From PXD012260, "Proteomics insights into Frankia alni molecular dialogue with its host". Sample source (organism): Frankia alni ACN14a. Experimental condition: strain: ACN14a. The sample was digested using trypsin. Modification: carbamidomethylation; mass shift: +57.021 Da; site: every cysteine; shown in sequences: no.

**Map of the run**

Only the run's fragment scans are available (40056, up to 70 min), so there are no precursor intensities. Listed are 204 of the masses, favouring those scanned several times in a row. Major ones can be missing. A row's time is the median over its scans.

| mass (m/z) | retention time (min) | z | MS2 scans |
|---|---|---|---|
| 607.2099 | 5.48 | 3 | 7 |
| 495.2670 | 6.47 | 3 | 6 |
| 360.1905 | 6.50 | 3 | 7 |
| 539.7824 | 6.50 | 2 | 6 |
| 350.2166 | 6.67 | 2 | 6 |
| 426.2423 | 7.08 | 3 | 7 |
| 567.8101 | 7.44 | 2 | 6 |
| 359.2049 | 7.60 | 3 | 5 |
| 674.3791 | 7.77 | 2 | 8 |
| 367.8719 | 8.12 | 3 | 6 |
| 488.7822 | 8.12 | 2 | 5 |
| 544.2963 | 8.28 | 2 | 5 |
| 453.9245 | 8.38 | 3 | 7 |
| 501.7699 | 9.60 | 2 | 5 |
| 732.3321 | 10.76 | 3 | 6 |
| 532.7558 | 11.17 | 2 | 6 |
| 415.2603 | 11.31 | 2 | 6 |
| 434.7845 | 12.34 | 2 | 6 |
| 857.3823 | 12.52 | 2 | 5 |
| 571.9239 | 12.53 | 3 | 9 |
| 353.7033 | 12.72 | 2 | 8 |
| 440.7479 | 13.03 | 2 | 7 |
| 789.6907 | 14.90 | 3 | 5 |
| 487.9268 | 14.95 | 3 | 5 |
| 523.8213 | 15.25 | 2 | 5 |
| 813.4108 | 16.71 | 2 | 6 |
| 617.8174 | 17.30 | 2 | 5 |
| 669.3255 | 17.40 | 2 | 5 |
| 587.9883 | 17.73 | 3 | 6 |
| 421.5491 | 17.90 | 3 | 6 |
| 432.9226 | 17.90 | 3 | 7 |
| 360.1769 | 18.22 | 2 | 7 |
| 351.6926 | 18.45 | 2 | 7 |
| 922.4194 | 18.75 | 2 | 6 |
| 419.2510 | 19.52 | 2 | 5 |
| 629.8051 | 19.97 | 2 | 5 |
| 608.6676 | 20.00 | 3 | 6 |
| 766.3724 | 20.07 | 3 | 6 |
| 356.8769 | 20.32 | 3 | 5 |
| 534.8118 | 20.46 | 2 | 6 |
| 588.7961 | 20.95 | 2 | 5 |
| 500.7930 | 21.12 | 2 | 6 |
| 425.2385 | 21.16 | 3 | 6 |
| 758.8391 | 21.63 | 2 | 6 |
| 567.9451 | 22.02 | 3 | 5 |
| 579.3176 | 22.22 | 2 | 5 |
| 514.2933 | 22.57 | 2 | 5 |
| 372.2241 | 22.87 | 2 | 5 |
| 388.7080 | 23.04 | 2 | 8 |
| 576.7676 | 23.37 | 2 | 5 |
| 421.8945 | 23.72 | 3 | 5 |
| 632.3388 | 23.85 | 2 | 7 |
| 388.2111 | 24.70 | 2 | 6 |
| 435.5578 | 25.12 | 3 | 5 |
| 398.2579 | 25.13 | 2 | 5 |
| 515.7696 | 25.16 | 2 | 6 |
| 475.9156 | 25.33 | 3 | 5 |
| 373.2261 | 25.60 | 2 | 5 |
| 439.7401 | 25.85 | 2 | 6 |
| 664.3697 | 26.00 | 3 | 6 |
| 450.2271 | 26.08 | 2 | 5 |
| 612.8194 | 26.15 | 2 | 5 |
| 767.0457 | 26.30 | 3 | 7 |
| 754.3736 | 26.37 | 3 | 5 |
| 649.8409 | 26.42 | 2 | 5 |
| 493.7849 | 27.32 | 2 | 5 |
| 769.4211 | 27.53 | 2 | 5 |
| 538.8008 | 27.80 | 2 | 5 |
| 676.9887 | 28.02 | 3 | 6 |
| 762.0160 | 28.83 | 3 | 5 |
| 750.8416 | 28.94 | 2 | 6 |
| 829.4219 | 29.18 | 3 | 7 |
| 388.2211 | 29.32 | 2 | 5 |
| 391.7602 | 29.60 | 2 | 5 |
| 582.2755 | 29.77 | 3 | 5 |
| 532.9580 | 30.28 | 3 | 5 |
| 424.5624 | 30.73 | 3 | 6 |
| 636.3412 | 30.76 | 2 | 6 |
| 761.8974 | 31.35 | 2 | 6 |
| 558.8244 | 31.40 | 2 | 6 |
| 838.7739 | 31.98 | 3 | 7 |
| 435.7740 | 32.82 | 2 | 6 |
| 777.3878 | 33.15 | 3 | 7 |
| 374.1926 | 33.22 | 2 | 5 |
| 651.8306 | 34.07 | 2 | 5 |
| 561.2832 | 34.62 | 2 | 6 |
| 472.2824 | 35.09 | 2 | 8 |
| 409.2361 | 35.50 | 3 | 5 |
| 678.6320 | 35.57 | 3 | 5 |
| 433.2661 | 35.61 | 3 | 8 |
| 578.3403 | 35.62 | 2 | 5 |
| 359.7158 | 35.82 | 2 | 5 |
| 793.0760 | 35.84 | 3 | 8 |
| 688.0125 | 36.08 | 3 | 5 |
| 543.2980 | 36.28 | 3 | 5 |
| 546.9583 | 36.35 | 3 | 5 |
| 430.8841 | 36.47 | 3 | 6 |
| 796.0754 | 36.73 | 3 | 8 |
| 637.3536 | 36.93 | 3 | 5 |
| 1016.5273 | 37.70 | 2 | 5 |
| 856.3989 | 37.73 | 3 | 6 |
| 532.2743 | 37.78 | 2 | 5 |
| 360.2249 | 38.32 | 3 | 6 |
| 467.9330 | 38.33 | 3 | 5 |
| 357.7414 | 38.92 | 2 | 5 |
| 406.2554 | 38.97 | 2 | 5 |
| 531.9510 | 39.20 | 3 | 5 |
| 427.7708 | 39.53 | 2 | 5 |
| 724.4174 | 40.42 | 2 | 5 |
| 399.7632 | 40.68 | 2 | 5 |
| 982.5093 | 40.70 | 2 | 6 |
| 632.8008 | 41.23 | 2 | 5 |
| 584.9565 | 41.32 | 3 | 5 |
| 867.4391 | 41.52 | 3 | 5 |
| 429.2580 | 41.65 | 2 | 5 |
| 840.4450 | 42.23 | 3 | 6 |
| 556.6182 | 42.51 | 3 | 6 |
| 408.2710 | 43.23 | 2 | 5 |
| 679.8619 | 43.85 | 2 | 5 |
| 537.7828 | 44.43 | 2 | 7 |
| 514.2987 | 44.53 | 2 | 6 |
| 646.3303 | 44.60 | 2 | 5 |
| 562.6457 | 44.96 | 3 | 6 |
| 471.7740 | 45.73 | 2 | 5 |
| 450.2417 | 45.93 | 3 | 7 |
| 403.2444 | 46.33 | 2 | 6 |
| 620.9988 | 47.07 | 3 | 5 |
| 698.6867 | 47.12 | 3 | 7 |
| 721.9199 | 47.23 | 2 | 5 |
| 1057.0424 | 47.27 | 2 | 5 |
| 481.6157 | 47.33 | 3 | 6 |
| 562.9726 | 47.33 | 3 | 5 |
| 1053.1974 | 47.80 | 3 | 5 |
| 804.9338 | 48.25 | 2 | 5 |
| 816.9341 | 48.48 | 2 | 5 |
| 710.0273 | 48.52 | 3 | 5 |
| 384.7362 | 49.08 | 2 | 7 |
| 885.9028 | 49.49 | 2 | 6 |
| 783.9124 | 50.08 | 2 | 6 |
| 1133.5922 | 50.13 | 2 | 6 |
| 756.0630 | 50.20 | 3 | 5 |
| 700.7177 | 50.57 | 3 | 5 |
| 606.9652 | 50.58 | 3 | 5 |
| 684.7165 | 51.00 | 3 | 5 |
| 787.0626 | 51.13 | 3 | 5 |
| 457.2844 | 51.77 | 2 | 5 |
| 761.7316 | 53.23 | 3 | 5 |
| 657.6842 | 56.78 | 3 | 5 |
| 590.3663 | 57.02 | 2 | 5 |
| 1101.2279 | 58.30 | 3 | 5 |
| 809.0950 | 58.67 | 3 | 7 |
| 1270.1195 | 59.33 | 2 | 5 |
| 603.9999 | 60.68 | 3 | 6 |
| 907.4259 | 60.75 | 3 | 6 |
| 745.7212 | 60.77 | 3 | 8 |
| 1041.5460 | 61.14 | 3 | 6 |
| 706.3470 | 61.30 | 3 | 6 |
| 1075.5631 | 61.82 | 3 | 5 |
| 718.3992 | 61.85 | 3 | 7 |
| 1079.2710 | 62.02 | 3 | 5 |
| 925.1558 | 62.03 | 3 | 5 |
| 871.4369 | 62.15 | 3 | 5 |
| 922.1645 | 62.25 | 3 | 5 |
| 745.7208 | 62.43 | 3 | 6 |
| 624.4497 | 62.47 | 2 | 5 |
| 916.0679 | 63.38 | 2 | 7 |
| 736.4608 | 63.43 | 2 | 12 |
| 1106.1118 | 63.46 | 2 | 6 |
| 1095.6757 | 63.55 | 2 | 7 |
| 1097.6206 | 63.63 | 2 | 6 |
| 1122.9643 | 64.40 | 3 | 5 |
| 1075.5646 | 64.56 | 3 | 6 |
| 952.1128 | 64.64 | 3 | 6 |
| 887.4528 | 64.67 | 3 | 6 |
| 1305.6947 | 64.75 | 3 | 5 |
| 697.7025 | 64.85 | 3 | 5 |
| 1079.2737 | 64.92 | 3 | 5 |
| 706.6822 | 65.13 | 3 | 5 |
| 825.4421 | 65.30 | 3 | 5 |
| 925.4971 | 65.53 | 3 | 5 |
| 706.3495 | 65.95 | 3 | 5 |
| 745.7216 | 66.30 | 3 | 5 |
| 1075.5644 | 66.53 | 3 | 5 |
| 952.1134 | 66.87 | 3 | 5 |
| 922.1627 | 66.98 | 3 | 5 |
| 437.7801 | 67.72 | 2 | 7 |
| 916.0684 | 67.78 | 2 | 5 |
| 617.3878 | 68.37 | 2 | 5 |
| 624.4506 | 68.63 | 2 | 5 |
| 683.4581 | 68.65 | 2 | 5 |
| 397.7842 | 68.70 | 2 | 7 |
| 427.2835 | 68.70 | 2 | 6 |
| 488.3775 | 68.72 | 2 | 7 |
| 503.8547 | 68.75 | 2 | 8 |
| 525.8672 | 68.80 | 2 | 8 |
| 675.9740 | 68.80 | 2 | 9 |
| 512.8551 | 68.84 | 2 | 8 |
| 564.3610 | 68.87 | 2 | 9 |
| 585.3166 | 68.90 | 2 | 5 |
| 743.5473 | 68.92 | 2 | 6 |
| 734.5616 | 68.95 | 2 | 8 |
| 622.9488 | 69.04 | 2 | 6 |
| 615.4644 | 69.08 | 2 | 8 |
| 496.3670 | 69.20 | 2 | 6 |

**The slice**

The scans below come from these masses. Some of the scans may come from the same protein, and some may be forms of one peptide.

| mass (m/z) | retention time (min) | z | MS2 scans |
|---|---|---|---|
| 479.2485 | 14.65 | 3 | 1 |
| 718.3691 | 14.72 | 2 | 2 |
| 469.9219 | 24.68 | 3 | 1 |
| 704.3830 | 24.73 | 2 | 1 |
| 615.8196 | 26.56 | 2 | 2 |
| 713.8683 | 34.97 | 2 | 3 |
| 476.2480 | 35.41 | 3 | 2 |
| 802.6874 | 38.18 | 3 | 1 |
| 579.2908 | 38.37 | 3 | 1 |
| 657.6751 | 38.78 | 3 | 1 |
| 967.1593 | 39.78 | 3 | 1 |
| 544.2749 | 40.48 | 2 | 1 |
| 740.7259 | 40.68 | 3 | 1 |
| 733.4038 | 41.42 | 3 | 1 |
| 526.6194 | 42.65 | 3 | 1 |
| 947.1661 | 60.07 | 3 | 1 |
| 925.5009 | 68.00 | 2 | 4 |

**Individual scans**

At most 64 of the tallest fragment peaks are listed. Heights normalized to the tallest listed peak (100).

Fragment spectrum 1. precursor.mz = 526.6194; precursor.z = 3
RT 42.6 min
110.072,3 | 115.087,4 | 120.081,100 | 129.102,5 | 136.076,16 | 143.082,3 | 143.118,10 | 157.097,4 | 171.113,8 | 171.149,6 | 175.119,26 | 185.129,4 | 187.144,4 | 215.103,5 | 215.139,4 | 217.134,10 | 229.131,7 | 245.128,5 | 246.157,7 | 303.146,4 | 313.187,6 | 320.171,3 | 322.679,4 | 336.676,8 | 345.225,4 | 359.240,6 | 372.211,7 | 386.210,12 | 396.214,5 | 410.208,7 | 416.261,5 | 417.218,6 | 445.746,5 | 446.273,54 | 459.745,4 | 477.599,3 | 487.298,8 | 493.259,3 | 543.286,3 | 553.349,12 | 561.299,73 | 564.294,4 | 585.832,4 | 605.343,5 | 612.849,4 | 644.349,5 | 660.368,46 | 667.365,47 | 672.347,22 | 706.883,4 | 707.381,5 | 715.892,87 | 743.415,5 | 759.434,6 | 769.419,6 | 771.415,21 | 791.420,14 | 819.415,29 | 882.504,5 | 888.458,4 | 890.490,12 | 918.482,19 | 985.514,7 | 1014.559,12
Suggested sequence: FPYRPSAVVDSIAR
Confidence in the match: 99%
Fragment ions: {"F immonium": 120.081, "Y immonium": 136.076, "internal AV-CO": 143.118, "internal AV": 171.113, "y1": 175.119, "internal IA": 185.129, "internal VD": 215.103, "a2": 217.134, "y2-NH3": 229.131, "b2": 245.128, "y2": 246.157, "internal YR": 320.171, "y3": 359.240, "b7(2+)": 410.208, "y4": 446.273, "b8(2+)": 459.745, "y13(3+)": 477.599, "y5-H2O": 543.286, "y5": 561.299, "b4": 564.294, "y11(2+)": 585.832, "y6": 660.368, "y12(2+)": 667.365, "internal PYRPSA": 672.347, "y13-H2O(2+)": 706.883, "y13-NH3(2+)": 707.381, "y13(2+)": 715.892, "y7": 759.434, "a7": 791.420, "b7": 819.415, "a8": 890.490, "b8": 918.482, "y10": 1014.559}

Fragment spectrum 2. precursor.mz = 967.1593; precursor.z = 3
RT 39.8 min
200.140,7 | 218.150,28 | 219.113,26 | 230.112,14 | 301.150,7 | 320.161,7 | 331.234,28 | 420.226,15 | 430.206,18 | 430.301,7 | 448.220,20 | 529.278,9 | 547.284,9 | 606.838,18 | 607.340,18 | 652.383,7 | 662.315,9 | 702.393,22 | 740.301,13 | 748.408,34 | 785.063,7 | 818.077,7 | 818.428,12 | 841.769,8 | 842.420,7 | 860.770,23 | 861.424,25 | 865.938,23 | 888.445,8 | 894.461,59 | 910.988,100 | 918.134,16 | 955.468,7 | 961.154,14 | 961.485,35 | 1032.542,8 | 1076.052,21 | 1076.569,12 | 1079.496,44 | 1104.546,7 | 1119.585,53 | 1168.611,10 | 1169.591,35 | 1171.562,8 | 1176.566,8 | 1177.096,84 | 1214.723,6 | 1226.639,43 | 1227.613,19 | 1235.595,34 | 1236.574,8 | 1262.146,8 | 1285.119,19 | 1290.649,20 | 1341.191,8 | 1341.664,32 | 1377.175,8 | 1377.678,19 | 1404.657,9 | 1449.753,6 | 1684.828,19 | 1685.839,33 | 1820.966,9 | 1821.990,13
Suggested sequence: FATGAVDSSKDPIDVARPPQCEQVLAK
Confidence in the match: 99%
Fragment ions: {"y2-H2O": 200.140, "y2": 218.150, "b2": 219.113, "internal ATG": 230.112, "internal ATGA": 301.150, "b3": 320.161, "y3": 331.234, "a5": 420.226, "b5-H2O": 430.206, "y4": 430.301, "b5": 448.220, "b6-H2O": 529.278, "b6": 547.284, "b7": 662.315, "internal PPQCEQ": 740.301, "y13(2+)": 748.408, "y24(3+)": 860.770, "b17(2+)": 865.938, "y25(3+)": 894.461, "y16(2+)": 910.988, "y26(3+)": 918.134, "precursor-H2O(3+)": 961.154, "precursor-NH3(3+)": 961.485, "y18(2+)": 1032.542, "y19(2+)": 1076.052, "b11": 1079.496, "y20(2+)": 1119.585, "y10": 1169.591, "b22(2+)": 1171.562, "b12": 1176.566, "y21(2+)": 1177.096, "y22(2+)": 1226.639, "b23(2+)": 1235.595, "y23(2+)": 1262.146, "b24(2+)": 1285.119, "y24(2+)": 1290.649, "y25(2+)": 1341.191, "b25(2+)": 1341.664, "b26(2+)": 1377.175, "b26(2+)+i": 1377.678, "b14": 1404.657, "y16": 1820.966}

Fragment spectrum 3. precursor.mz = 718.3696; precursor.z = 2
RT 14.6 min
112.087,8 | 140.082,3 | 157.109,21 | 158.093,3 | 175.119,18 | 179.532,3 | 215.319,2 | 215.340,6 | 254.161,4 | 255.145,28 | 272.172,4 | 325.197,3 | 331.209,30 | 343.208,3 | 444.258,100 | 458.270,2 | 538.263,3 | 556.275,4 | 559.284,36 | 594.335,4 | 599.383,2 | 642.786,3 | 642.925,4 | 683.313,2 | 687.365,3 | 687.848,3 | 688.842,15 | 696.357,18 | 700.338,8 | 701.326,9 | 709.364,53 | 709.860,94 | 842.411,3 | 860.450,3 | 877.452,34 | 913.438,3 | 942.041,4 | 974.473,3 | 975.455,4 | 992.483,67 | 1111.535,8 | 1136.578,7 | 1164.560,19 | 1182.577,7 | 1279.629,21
Suggested sequence: RPAPTAPADDTAPR
Confidence in the match: 99%
Fragment ions: {"R-NH3 immonium": 112.087, "y1-H2O": 157.109, "y1-NH3": 158.093, "y1": 175.119, "b2": 254.161, "y2-NH3": 255.145, "y2": 272.172, "b3": 325.197, "y3": 343.208, "y4": 444.258, "b11-H2O(2+)": 538.263, "y11(2+)": 556.275, "y5": 559.284, "b6": 594.335, "precursor-H2O(2+)": 709.364, "precursor-NH3(2+)": 709.860, "y8": 842.411, "b9": 877.452, "y9": 913.438, "b10-H2O": 974.473, "b10-NH3": 975.455, "b10": 992.483, "y11": 1111.535, "a12": 1136.578, "b12": 1164.560, "y12": 1182.577, "y13": 1279.629}

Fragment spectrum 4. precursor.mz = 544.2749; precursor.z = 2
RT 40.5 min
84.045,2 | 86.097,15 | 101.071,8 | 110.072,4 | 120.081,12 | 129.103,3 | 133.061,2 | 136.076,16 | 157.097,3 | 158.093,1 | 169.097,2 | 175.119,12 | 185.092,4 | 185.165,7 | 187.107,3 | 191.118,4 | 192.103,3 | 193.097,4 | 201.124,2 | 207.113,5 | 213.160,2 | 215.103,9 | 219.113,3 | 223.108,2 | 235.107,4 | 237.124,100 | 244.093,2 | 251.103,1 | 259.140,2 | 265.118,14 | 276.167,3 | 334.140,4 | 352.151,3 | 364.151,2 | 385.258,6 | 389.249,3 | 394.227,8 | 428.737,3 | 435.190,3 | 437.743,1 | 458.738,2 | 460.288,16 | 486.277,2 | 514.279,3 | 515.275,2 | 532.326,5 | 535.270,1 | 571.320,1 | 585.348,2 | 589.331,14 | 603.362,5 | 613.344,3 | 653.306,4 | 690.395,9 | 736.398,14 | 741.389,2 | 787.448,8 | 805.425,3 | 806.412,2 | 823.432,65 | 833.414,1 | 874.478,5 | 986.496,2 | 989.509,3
Suggested sequence: TYSFEAITR
Confidence in the match: 99%
Fragment ions: {"E-H2O immonium": 84.045, "L/I immonium": 86.097, "F immonium": 120.081, "Y immonium": 136.076, "y1-NH3": 158.093, "y1": 175.119, "internal SF-CO": 207.113, "internal YS-CO": 223.108, "internal SF": 235.107, "a2": 237.124, "internal YS": 251.103, "y2-NH3": 259.140, "b2": 265.118, "y2": 276.167, "b3-H2O": 334.140, "b3": 352.151, "internal SFE": 364.151, "y3": 389.249, "internal SFEA": 435.190, "y4": 460.288, "precursor-H2O(2+)": 535.270, "y5-H2O": 571.320, "y5": 589.331, "y6": 736.398, "y7-H2O": 805.425, "y7-NH3": 806.412, "y7": 823.432, "y8": 986.496}
Another precursor seems to contribute: VDSPSAFPLR (2+, m/z 544.79): b2 215.103, y3 385.258, y4 532.326, y5 603.362, y6 690.395, y7 787.448, y8 874.478, y9 989.509

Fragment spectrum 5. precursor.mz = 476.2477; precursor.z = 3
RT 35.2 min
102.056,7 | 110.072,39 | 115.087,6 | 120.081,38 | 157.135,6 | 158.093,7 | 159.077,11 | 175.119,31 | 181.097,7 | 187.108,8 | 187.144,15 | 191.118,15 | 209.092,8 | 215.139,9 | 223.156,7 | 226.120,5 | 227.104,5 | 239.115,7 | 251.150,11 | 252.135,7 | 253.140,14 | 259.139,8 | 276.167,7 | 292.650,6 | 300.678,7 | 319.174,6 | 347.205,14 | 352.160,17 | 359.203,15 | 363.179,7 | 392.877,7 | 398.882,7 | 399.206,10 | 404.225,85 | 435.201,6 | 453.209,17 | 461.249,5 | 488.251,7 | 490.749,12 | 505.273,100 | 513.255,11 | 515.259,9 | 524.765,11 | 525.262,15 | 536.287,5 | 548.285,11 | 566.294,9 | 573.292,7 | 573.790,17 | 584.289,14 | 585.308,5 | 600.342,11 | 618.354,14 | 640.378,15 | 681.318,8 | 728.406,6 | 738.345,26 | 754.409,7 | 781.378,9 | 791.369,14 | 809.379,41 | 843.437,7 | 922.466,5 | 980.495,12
Suggested sequence: DVHTIDGALTGATR
Confidence in the match: 99%
Fragment ions: {"H immonium": 110.072, "y1-NH3": 158.093, "internal TG": 159.077, "y1": 175.119, "a2": 187.108, "internal TI-CO": 187.144, "internal TI": 215.139, "internal HT": 239.115, "y5(2+)": 253.140, "y2-NH3": 259.139, "y2": 276.167, "y6-H2O(2+)": 300.678, "y3": 347.205, "b3": 352.160, "y4": 404.225, "b4-H2O": 435.201, "b4": 453.209, "y5-NH3": 488.251, "y5": 505.273, "b5-H2O": 548.285, "b5": 566.294, "y6-H2O": 600.342, "y6": 618.354, "b6": 681.318, "y8-H2O": 728.406, "b7": 738.345, "b8-H2O": 791.369, "b8": 809.379, "y9-H2O": 843.437, "b9": 922.466}

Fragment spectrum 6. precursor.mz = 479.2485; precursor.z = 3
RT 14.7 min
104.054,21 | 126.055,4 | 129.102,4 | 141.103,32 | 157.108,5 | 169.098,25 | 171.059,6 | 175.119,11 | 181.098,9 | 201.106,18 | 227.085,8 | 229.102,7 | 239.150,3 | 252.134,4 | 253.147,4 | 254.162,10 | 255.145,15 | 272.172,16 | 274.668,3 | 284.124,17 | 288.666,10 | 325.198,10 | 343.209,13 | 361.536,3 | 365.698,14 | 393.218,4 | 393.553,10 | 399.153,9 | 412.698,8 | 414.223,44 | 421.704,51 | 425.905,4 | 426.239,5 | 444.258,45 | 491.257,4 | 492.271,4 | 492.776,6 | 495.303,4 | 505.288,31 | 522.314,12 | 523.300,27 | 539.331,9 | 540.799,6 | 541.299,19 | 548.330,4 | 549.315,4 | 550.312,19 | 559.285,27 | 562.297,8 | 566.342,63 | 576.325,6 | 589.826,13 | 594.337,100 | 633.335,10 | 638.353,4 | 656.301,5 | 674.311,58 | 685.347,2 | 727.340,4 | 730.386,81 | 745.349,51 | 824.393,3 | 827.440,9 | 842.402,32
Same neutral mass as scan 3, in a different charge state and at about the same time. Shared peaks include scan 3's b3, b6, y1, y2, y3, y4, y5 and y8.
Suggested sequence: RPAPTAPADDTAPR
Confidence in the match: 99%
Fragment ions: {"internal PA-CO": 141.103, "y1-H2O": 157.108, "internal PA": 169.098, "y1": 175.119, "b5-H2O(2+)": 253.147, "b2": 254.162, "y2-NH3": 255.145, "y2": 272.172, "internal PAD": 284.124, "b6-H2O(2+)": 288.666, "b3": 325.198, "y3": 343.209, "internal PADD": 399.153, "y8-H2O(2+)": 412.698, "y8(2+)": 421.704, "y4": 444.258, "a5": 495.303, "b5-H2O": 505.288, "b5": 523.300, "y5": 559.285, "a6": 566.342, "b6-H2O": 576.325, "b6": 594.337, "y6-H2O": 656.301, "y6": 674.311, "y7-H2O": 727.340, "y7": 745.349, "y8-H2O": 824.393, "y8": 842.402}
Another precursor seems to contribute: MPPAAASASR (2+, m/z 479.74): b2 229.102, y5 491.257, y6 562.297, y7 633.335, y8 730.386, y9 827.440

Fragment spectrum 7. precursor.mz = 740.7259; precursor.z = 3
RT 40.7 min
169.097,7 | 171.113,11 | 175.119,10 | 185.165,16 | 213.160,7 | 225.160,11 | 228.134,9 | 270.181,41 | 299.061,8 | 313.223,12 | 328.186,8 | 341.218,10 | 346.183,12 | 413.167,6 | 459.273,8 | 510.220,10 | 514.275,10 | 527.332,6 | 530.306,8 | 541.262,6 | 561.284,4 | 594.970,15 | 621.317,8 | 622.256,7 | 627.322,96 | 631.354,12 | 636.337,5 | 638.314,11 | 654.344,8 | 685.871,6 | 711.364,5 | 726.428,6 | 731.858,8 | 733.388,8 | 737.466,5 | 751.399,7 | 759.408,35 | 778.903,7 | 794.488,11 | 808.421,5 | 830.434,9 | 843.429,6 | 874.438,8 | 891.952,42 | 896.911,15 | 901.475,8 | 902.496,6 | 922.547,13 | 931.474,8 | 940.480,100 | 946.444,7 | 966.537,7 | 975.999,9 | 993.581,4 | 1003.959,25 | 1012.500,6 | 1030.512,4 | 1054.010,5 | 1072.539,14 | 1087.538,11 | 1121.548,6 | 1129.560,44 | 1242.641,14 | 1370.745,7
Suggested sequence: LGVAPPEADKIGPTDGATAIGGGR
Confidence in the match: 99%
Fragment ions: {"internal AP": 169.097, "b2": 171.113, "y1": 175.119, "internal GVA": 228.134, "b3": 270.181, "a4": 313.223, "b4": 341.218, "y4": 346.183, "internal PEAD": 413.167, "y5": 459.273, "internal PPEAD": 510.220, "y6": 530.306, "internal PEADK": 541.262, "y7": 631.354, "internal PPEADK": 638.314, "internal PEADKI": 654.344, "y15(2+)": 685.871, "y9": 759.408, "y17(2+)": 778.903, "y18(2+)": 843.429, "y10": 874.438, "y19(2+)": 891.952, "y20-H2O(2+)": 931.474, "y20(2+)": 940.480, "y21(2+)": 975.999, "y12": 1072.539, "y13": 1129.560, "y14": 1242.641, "y15": 1370.745}

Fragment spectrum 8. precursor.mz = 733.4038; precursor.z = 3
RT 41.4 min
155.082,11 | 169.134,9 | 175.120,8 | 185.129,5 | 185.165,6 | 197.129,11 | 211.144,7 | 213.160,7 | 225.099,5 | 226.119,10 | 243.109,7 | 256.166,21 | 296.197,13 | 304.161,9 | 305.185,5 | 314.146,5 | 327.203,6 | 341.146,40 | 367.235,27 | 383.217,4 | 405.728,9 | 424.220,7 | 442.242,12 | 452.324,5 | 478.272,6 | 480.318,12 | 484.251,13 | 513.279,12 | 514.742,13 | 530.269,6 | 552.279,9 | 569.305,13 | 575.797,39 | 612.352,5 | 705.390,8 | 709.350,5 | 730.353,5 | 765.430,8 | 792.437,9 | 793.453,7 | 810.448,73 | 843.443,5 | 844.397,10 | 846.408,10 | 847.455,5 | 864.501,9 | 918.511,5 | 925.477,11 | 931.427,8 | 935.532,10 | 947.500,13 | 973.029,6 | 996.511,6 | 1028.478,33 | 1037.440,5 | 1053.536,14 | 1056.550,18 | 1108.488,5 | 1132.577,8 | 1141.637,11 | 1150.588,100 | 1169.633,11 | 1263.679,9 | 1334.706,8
Suggested sequence: AALANQPVVALPGADPTVAHGTK
Confidence in the match: 99%
Fragment ions: {"internal PG": 155.082, "internal PV-CO": 169.134, "internal AL": 185.129, "internal PV": 197.129, "internal LP": 211.144, "internal QP": 226.119, "internal NQ": 243.109, "b3": 256.166, "internal PVV": 296.197, "y3": 305.185, "internal ANQ": 314.146, "b4": 327.203, "internal PGAD": 341.146, "internal PVVA": 367.235, "y8(2+)": 405.728, "b5-NH3": 424.220, "y4": 442.242, "internal PVVAL": 480.318, "y5": 513.279, "b6-NH3": 552.279, "b6": 569.305, "y12(2+)": 575.797, "y6": 612.352, "b8": 765.430, "y8-H2O": 792.437, "y8": 810.448, "b9": 864.501, "b10-NH3": 918.511, "y9": 925.477, "b10": 935.532, "y10": 996.511, "y11": 1053.536, "y12-H2O": 1132.577, "y12": 1150.588, "y13": 1263.679, "y14": 1334.706}
Another precursor seems to contribute: FRPAEELVGGLPSGGAEGGSGPR (3+, m/z 733.04): y1 175.120, y6 530.269, b6 730.353, b7 843.443, y10 844.397, y11 931.427, y12 1028.478, b10 1056.550, b11 1169.633

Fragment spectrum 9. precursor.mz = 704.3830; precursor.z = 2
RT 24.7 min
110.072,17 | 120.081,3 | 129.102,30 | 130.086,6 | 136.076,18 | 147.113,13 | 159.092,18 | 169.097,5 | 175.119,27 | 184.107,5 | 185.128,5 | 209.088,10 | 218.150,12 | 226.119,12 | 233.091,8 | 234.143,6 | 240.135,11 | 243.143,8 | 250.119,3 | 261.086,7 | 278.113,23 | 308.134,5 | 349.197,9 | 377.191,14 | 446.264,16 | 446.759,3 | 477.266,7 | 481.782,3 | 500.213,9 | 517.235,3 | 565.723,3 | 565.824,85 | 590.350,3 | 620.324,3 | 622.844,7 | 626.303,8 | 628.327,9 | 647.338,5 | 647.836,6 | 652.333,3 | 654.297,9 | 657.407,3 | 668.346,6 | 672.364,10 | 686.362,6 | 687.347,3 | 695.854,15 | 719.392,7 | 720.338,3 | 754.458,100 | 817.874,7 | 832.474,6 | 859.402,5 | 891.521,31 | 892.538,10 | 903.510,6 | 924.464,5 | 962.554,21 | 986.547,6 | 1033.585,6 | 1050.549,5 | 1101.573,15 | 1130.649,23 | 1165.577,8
Suggested sequence: YNPAAHPQAALVR
Confidence in the match: 90%
Fragment ions: {"H immonium": 110.072, "Y immonium": 136.076, "internal PA": 169.097, "y1": 175.119, "internal AL": 185.128, "internal PQ": 226.119, "internal PAA": 240.135, "a2": 250.119, "b2-NH3": 261.086, "b2": 278.113, "internal PAAH": 377.191, "y8(2+)": 446.264, "y9(2+)": 481.782, "b5-NH3": 500.213, "b5": 517.235, "y11(2+)": 565.824, "y12(2+)": 622.844, "a6": 626.303, "b6": 654.297, "y6": 657.407, "precursor-NH3(2+)": 695.854, "y7": 754.458, "y8": 891.521, "y9": 962.554, "y10": 1033.585, "y11": 1130.649}
Another precursor seems to contribute: NKDM[Oxidation]ALELTSAAK (2+, m/z 704.36): y1 147.113, y2 218.150, b2 243.143, y5 477.266, y6 590.350, y7 719.392, y8 832.474, y9 903.510, y10 1050.549, y11 1165.577

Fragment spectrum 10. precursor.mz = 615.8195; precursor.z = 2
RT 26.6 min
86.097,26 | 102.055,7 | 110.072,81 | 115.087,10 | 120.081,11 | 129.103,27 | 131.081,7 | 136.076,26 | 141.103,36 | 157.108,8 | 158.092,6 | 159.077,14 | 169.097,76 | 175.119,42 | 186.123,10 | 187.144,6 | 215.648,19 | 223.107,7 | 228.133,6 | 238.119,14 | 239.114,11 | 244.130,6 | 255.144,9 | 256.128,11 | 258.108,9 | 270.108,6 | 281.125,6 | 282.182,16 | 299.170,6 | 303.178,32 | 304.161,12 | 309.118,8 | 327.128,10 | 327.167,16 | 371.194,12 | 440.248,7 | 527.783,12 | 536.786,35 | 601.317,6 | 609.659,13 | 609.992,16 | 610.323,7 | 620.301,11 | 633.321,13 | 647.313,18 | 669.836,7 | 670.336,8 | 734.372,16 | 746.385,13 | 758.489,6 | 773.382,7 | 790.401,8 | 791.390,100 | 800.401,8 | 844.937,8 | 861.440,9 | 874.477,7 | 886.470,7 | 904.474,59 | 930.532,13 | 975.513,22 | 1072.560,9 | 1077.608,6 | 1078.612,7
Suggested sequence: ASPALGTTVEER
Confidence in the match: 99%
Fragment ions: {"L/I immonium": 86.097, "E immonium": 102.055, "a2": 131.081, "internal PA-CO": 141.103, "y1-H2O": 157.108, "y1-NH3": 158.092, "b2": 159.077, "internal PA": 169.097, "y1": 175.119, "a3": 228.133, "b3-H2O": 238.119, "b3": 256.128, "internal PAL": 282.182, "a4": 299.170, "y2": 304.161, "b4": 327.167, "b5": 440.248, "y10-H2O(2+)": 527.783, "y10(2+)": 536.786, "y5": 633.321, "y6": 734.372, "y7-H2O": 773.382, "y7": 791.390, "y8-H2O": 886.470, "y8": 904.474, "y9": 975.513, "y10": 1072.560}

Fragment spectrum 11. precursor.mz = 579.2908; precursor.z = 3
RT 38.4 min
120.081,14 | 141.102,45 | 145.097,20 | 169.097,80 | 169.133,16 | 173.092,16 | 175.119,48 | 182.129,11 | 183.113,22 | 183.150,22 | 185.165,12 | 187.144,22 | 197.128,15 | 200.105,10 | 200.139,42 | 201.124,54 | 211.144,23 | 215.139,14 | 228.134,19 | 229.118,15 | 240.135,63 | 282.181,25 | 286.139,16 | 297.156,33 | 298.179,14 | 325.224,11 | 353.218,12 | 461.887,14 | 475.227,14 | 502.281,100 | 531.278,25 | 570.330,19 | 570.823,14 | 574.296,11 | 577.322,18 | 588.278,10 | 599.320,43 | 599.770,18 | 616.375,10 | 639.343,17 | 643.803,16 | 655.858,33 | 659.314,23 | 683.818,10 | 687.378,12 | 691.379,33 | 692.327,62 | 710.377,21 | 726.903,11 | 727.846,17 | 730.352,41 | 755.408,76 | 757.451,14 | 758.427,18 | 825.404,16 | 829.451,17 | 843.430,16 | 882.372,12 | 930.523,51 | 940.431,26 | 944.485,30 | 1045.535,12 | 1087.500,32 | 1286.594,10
Suggested sequence: LPAAPAQFDDAHPVMR
Confidence in the match: 99%
Fragment ions: {"F immonium": 120.081, "y1": 175.119, "a2": 183.150, "b2": 211.144, "internal PAA": 240.135, "b3": 282.181, "internal PAQ": 297.156, "a4": 325.224, "b4": 353.218, "y4": 502.281, "y10-NH3(2+)": 599.770, "y5": 639.343, "y11(2+)": 643.803, "y12-NH3(2+)": 683.818, "y12(2+)": 692.327, "y6": 710.377, "y13(2+)": 727.846, "y7": 825.404, "y8": 940.431, "y9": 1087.500, "y11": 1286.594}
Another precursor seems to contribute: ITTLAAYSYR (2+, m/z 579.81): b2 215.139, y4 588.278, y5 659.314, y6 730.352, y8 944.485, y9 1045.535

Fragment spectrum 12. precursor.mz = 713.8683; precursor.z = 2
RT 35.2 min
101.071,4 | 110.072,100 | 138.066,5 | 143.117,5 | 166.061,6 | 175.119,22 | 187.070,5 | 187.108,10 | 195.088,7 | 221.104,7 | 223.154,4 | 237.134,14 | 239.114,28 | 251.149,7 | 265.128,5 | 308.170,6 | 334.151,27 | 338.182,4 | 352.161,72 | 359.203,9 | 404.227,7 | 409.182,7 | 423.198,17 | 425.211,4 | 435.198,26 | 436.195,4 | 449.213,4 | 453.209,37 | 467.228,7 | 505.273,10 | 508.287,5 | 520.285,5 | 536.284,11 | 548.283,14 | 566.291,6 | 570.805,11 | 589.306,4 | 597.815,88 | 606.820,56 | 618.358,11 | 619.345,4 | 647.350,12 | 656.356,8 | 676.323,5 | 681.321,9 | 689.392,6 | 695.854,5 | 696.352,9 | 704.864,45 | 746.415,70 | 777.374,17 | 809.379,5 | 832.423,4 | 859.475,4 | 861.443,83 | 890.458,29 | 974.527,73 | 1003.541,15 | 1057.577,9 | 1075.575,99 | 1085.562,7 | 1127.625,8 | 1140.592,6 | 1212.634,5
Same neutral mass as scan 5, at another charge and at about the same time. Shared peaks include scan 5's b4, b5, b6, b8, y1, y4, y5 and y6.
Suggested sequence: DVHTIDGALTGATR
Confidence in the match: 99%
Fragment ions: {"H immonium": 110.072, "y1": 175.119, "a2": 187.108, "internal HT-H2O": 221.104, "internal VH": 237.134, "internal HT": 239.114, "b3-H2O": 334.151, "internal VHT": 338.182, "b3": 352.161, "y4": 404.227, "b4-H2O": 435.198, "b4": 453.209, "internal HTID": 467.228, "y5": 505.273, "b5-H2O": 548.283, "b5": 566.291, "y12-H2O(2+)": 597.815, "y12(2+)": 606.820, "y6": 618.358, "y13-H2O(2+)": 647.350, "y13(2+)": 656.356, "b6": 681.321, "y7": 689.392, "precursor-H2O(2+)": 704.864, "y8": 746.415, "b8": 809.379, "y9": 861.443, "y10": 974.527, "y11": 1075.575, "y12": 1212.634}

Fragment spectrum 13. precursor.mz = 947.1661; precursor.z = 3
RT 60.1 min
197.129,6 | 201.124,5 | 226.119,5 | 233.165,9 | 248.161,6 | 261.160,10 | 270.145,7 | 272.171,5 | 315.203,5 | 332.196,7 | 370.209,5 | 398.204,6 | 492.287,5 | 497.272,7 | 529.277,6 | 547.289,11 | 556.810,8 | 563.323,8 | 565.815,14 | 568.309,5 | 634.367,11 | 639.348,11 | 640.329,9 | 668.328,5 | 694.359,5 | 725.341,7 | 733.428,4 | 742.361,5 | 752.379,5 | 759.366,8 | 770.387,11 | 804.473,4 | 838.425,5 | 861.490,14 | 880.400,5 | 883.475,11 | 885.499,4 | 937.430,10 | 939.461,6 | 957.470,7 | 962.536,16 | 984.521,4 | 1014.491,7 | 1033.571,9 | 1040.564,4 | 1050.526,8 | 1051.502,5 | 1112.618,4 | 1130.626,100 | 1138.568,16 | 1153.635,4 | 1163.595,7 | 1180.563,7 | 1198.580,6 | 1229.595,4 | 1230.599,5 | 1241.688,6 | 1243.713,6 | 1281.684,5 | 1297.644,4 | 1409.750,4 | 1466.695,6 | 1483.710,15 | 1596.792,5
Suggested sequence: FIATNPDPTGPSVEGLLPATGAVAAMITK
Confidence in the match: 99%
Fragment ions: {"a2": 233.165, "y2": 248.161, "b2": 261.160, "internal PAT": 270.145, "b3": 332.196, "internal PATGA": 398.204, "y4": 492.287, "internal PATGAV": 497.272, "b5-H2O": 529.277, "b5": 547.289, "y12-H2O(2+)": 556.810, "y5": 563.323, "y12(2+)": 565.815, "y6": 634.367, "y7": 733.428, "b7": 759.366, "y8": 804.473, "y9": 861.490, "b9-H2O": 939.461, "b9": 957.470, "y10": 962.536, "b10": 1014.491, "y11": 1033.571, "y12-H2O": 1112.618, "y12": 1130.626, "b12-H2O": 1180.563, "b12": 1198.580, "y13": 1243.713, "b13": 1297.644, "b15-NH3": 1466.695, "b15": 1483.710, "b16": 1596.792}

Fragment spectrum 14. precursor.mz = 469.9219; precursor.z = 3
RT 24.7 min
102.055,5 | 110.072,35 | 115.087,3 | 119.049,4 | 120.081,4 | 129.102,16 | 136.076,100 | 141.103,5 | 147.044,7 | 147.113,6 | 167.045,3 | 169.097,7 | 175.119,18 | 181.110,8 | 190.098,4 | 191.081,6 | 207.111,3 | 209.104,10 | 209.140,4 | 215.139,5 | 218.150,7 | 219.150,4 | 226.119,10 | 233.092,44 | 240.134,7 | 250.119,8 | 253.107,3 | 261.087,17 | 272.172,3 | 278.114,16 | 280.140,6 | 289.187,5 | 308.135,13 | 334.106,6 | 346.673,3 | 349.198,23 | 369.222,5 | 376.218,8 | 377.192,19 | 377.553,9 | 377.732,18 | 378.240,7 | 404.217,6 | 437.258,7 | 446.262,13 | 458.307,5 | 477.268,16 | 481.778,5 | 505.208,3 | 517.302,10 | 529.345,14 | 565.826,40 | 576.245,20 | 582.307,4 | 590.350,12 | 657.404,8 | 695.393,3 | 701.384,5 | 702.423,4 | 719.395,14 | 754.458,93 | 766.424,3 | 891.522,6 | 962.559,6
The same neutral mass as scan 9, at another charge and at about the same time. Recurring here: scan 9's y1, y6, y7, y8, y8(2+), y9, y9(2+) and y11(2+).
Suggested sequence: YNPAAHPQAALVR
Confidence in the match: 99%
Fragment ions: {"H immonium": 110.072, "Y immonium": 136.076, "internal PA-CO": 141.103, "internal PA": 169.097, "y1": 175.119, "internal AH-CO": 181.110, "internal AH": 209.104, "internal PQ": 226.119, "internal PAA": 240.134, "a2": 250.119, "b2-NH3": 261.087, "b2": 278.114, "internal AAH": 280.140, "y7-NH3(2+)": 369.222, "internal PAAH": 377.192, "y11(3+)": 377.553, "y7(2+)": 377.732, "y8(2+)": 446.262, "y4": 458.307, "y9(2+)": 481.778, "y10(2+)": 517.302, "y5": 529.345, "y11(2+)": 565.826, "y6": 657.404, "y7": 754.458, "y8": 891.522, "y9": 962.559}
Another precursor seems to contribute: NKDM[Oxidation]ALELTSAAK (3+, m/z 469.91): y1 147.113, y2 218.150, y3 289.187, y4 376.218, y5 477.268, b4 505.208, b5 576.245, y6 590.350, y7 719.395

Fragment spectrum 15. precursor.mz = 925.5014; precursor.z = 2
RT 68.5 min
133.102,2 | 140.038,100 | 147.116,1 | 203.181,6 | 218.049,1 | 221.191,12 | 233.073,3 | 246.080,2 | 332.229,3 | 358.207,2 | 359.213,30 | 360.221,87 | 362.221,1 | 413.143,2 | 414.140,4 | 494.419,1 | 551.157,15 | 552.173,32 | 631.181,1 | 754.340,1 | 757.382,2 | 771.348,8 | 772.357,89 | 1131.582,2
Suggested sequence: none found

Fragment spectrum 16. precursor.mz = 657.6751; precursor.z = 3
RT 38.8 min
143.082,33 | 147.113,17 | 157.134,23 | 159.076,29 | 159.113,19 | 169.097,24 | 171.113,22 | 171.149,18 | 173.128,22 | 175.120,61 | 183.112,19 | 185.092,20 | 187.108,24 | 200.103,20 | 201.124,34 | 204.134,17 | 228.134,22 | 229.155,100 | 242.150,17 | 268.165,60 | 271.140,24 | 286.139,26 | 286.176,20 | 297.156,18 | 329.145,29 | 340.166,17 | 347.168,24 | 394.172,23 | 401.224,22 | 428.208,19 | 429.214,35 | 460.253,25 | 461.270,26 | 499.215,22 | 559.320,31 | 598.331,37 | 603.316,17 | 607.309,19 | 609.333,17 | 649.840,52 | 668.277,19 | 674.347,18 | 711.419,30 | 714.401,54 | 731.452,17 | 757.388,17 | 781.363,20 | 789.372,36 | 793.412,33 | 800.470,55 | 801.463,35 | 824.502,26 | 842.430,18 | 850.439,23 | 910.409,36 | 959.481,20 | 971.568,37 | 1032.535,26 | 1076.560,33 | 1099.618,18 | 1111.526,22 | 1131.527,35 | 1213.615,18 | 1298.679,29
Suggested sequence: SALNTLSAHSETTVVIGDR
Confidence in the match: 99%
Fragment ions: {"b2": 159.076, "y1": 175.120, "y3": 347.168, "y4": 460.253, "y5": 559.320, "y11(2+)": 607.309, "y15(2+)": 793.412, "y16(2+)": 850.439, "y10": 1076.560, "b11": 1111.526, "y11": 1213.615}
Another precursor seems to contribute: AAAGAFILHSGLGK (2+, m/z 656.87): b2 143.082, y1 147.113, y2 204.134, b4 271.140, y5 461.270, y6 598.331, y7 711.419, y8 824.502, y9 971.568

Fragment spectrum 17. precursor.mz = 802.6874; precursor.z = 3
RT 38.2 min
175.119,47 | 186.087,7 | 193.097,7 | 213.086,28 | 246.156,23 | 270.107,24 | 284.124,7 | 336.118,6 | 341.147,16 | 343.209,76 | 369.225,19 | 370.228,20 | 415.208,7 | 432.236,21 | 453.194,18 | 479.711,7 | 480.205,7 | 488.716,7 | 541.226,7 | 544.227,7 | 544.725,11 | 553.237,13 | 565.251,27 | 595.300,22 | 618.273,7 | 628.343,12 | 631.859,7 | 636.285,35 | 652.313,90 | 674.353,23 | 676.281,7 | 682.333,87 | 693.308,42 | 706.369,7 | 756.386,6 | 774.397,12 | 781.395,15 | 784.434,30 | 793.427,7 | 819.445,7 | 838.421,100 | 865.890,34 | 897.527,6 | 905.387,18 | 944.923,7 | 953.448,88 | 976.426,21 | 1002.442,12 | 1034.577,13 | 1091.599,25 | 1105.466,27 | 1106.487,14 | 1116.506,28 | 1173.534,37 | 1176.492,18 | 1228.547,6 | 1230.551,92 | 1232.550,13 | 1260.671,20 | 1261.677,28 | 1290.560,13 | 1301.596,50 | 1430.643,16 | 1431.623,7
Suggested sequence: GHGQGQAGPDAEAGGYDGVSYWAR
Confidence in the match: 99%
Fragment ions: {"y1": 175.119, "internal GQ": 186.087, "internal PD": 213.086, "y2": 246.156, "internal GPD": 270.107, "internal PDA": 284.124, "internal GYD": 336.118, "internal AGPD": 341.147, "y3-NH3": 415.208, "y3": 432.236, "b10(2+)": 453.194, "b11-H2O(2+)": 479.711, "b11-NH3(2+)": 480.205, "b11(2+)": 488.716, "internal PDAEAG": 541.226, "b12-H2O(2+)": 544.227, "b12-NH3(2+)": 544.725, "b12(2+)": 553.237, "b6": 565.251, "y4": 595.300, "b7-H2O": 618.273, "b7": 636.285, "b8-NH3": 676.281, "y5": 682.333, "b8": 693.308, "y6": 781.395, "y7": 838.421, "b10": 905.387, "y8": 953.448, "b11": 976.426, "b12": 1105.466, "y22(2+)": 1106.487, "y9": 1116.506, "y10": 1173.534, "b13": 1176.492, "y11": 1230.551, "b15": 1290.560, "y12": 1301.596, "y13": 1430.643}

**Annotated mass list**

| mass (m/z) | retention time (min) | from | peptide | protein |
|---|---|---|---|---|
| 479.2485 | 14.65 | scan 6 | RPAPTAPADDTAPR | nagD |
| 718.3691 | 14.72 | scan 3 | RPAPTAPADDTAPR | nagD |
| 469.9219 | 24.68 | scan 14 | YNPAAHPQAALVR | Penicillin-binding transpeptidase (Partial match) (Q0RR79) |
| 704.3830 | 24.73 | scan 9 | YNPAAHPQAALVR | Penicillin-binding transpeptidase (Partial match) (Q0RR79) |
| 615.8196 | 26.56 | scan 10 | ASPALGTTVEER | Penicillin-binding transpeptidase (Partial match) (Q0RR79) |
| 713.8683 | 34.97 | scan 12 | DVHTIDGALTGATR | nagD |
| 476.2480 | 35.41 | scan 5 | DVHTIDGALTGATR | nagD |
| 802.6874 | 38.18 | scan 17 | GHGQGQAGPDAEAGGYDGVSYWAR | Formyl-CoA transferase (Q0RK36) |
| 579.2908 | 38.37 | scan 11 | LPAAPAQFDDAHPVMR | Formyl-CoA transferase (Q0RK36) |
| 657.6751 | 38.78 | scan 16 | SALNTLSAHSETTVVIGDR | nagD |
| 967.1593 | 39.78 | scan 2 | FATGAVDSSKDPIDVARPPQCEQVLAK | Penicillin-binding transpeptidase (Partial match) (Q0RR79) |
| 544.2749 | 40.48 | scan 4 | TYSFEAITR | nagD |
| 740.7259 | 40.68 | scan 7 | LGVAPPEADKIGPTDGATAIGGGR | Penicillin-binding transpeptidase (Partial match) (Q0RR79) |
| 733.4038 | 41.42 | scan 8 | AALANQPVVALPGADPTVAHGTK | Penicillin-binding transpeptidase (Partial match) (Q0RR79) |
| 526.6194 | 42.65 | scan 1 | FPYRPSAVVDSIAR | nagD |
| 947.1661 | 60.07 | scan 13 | FIATNPDPTGPSVEGLLPATGAVAAMITK | nagD |
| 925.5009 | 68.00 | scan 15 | unlabelled | - |

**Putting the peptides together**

- Scans 1, 3, 4, 5, 6, 12, 13 and 16: 6 peptides of N-acetylglucosamine-6-phosphate deacetylase (nagD, Q0RCK1). These scans cover residues 142-150, 161-189, 208-226, 257-270 and 276-303 of its 308 residues.
- Scans 2, 7, 8, 9, 10 and 14: 5 peptides of Penicillin-binding transpeptidase (Partial match) (FRAAL1281, Q0RR79). These scans cover residues 478-490, 548-559, 731-754, 781-807 and 903-925 of its 1018 residues.
- Scans 11 and 17: 2 peptides of Formyl-CoA transferase (FRAAL3480, Q0RK36). These scans cover residues 127-150 and 349-364 of its 403 residues.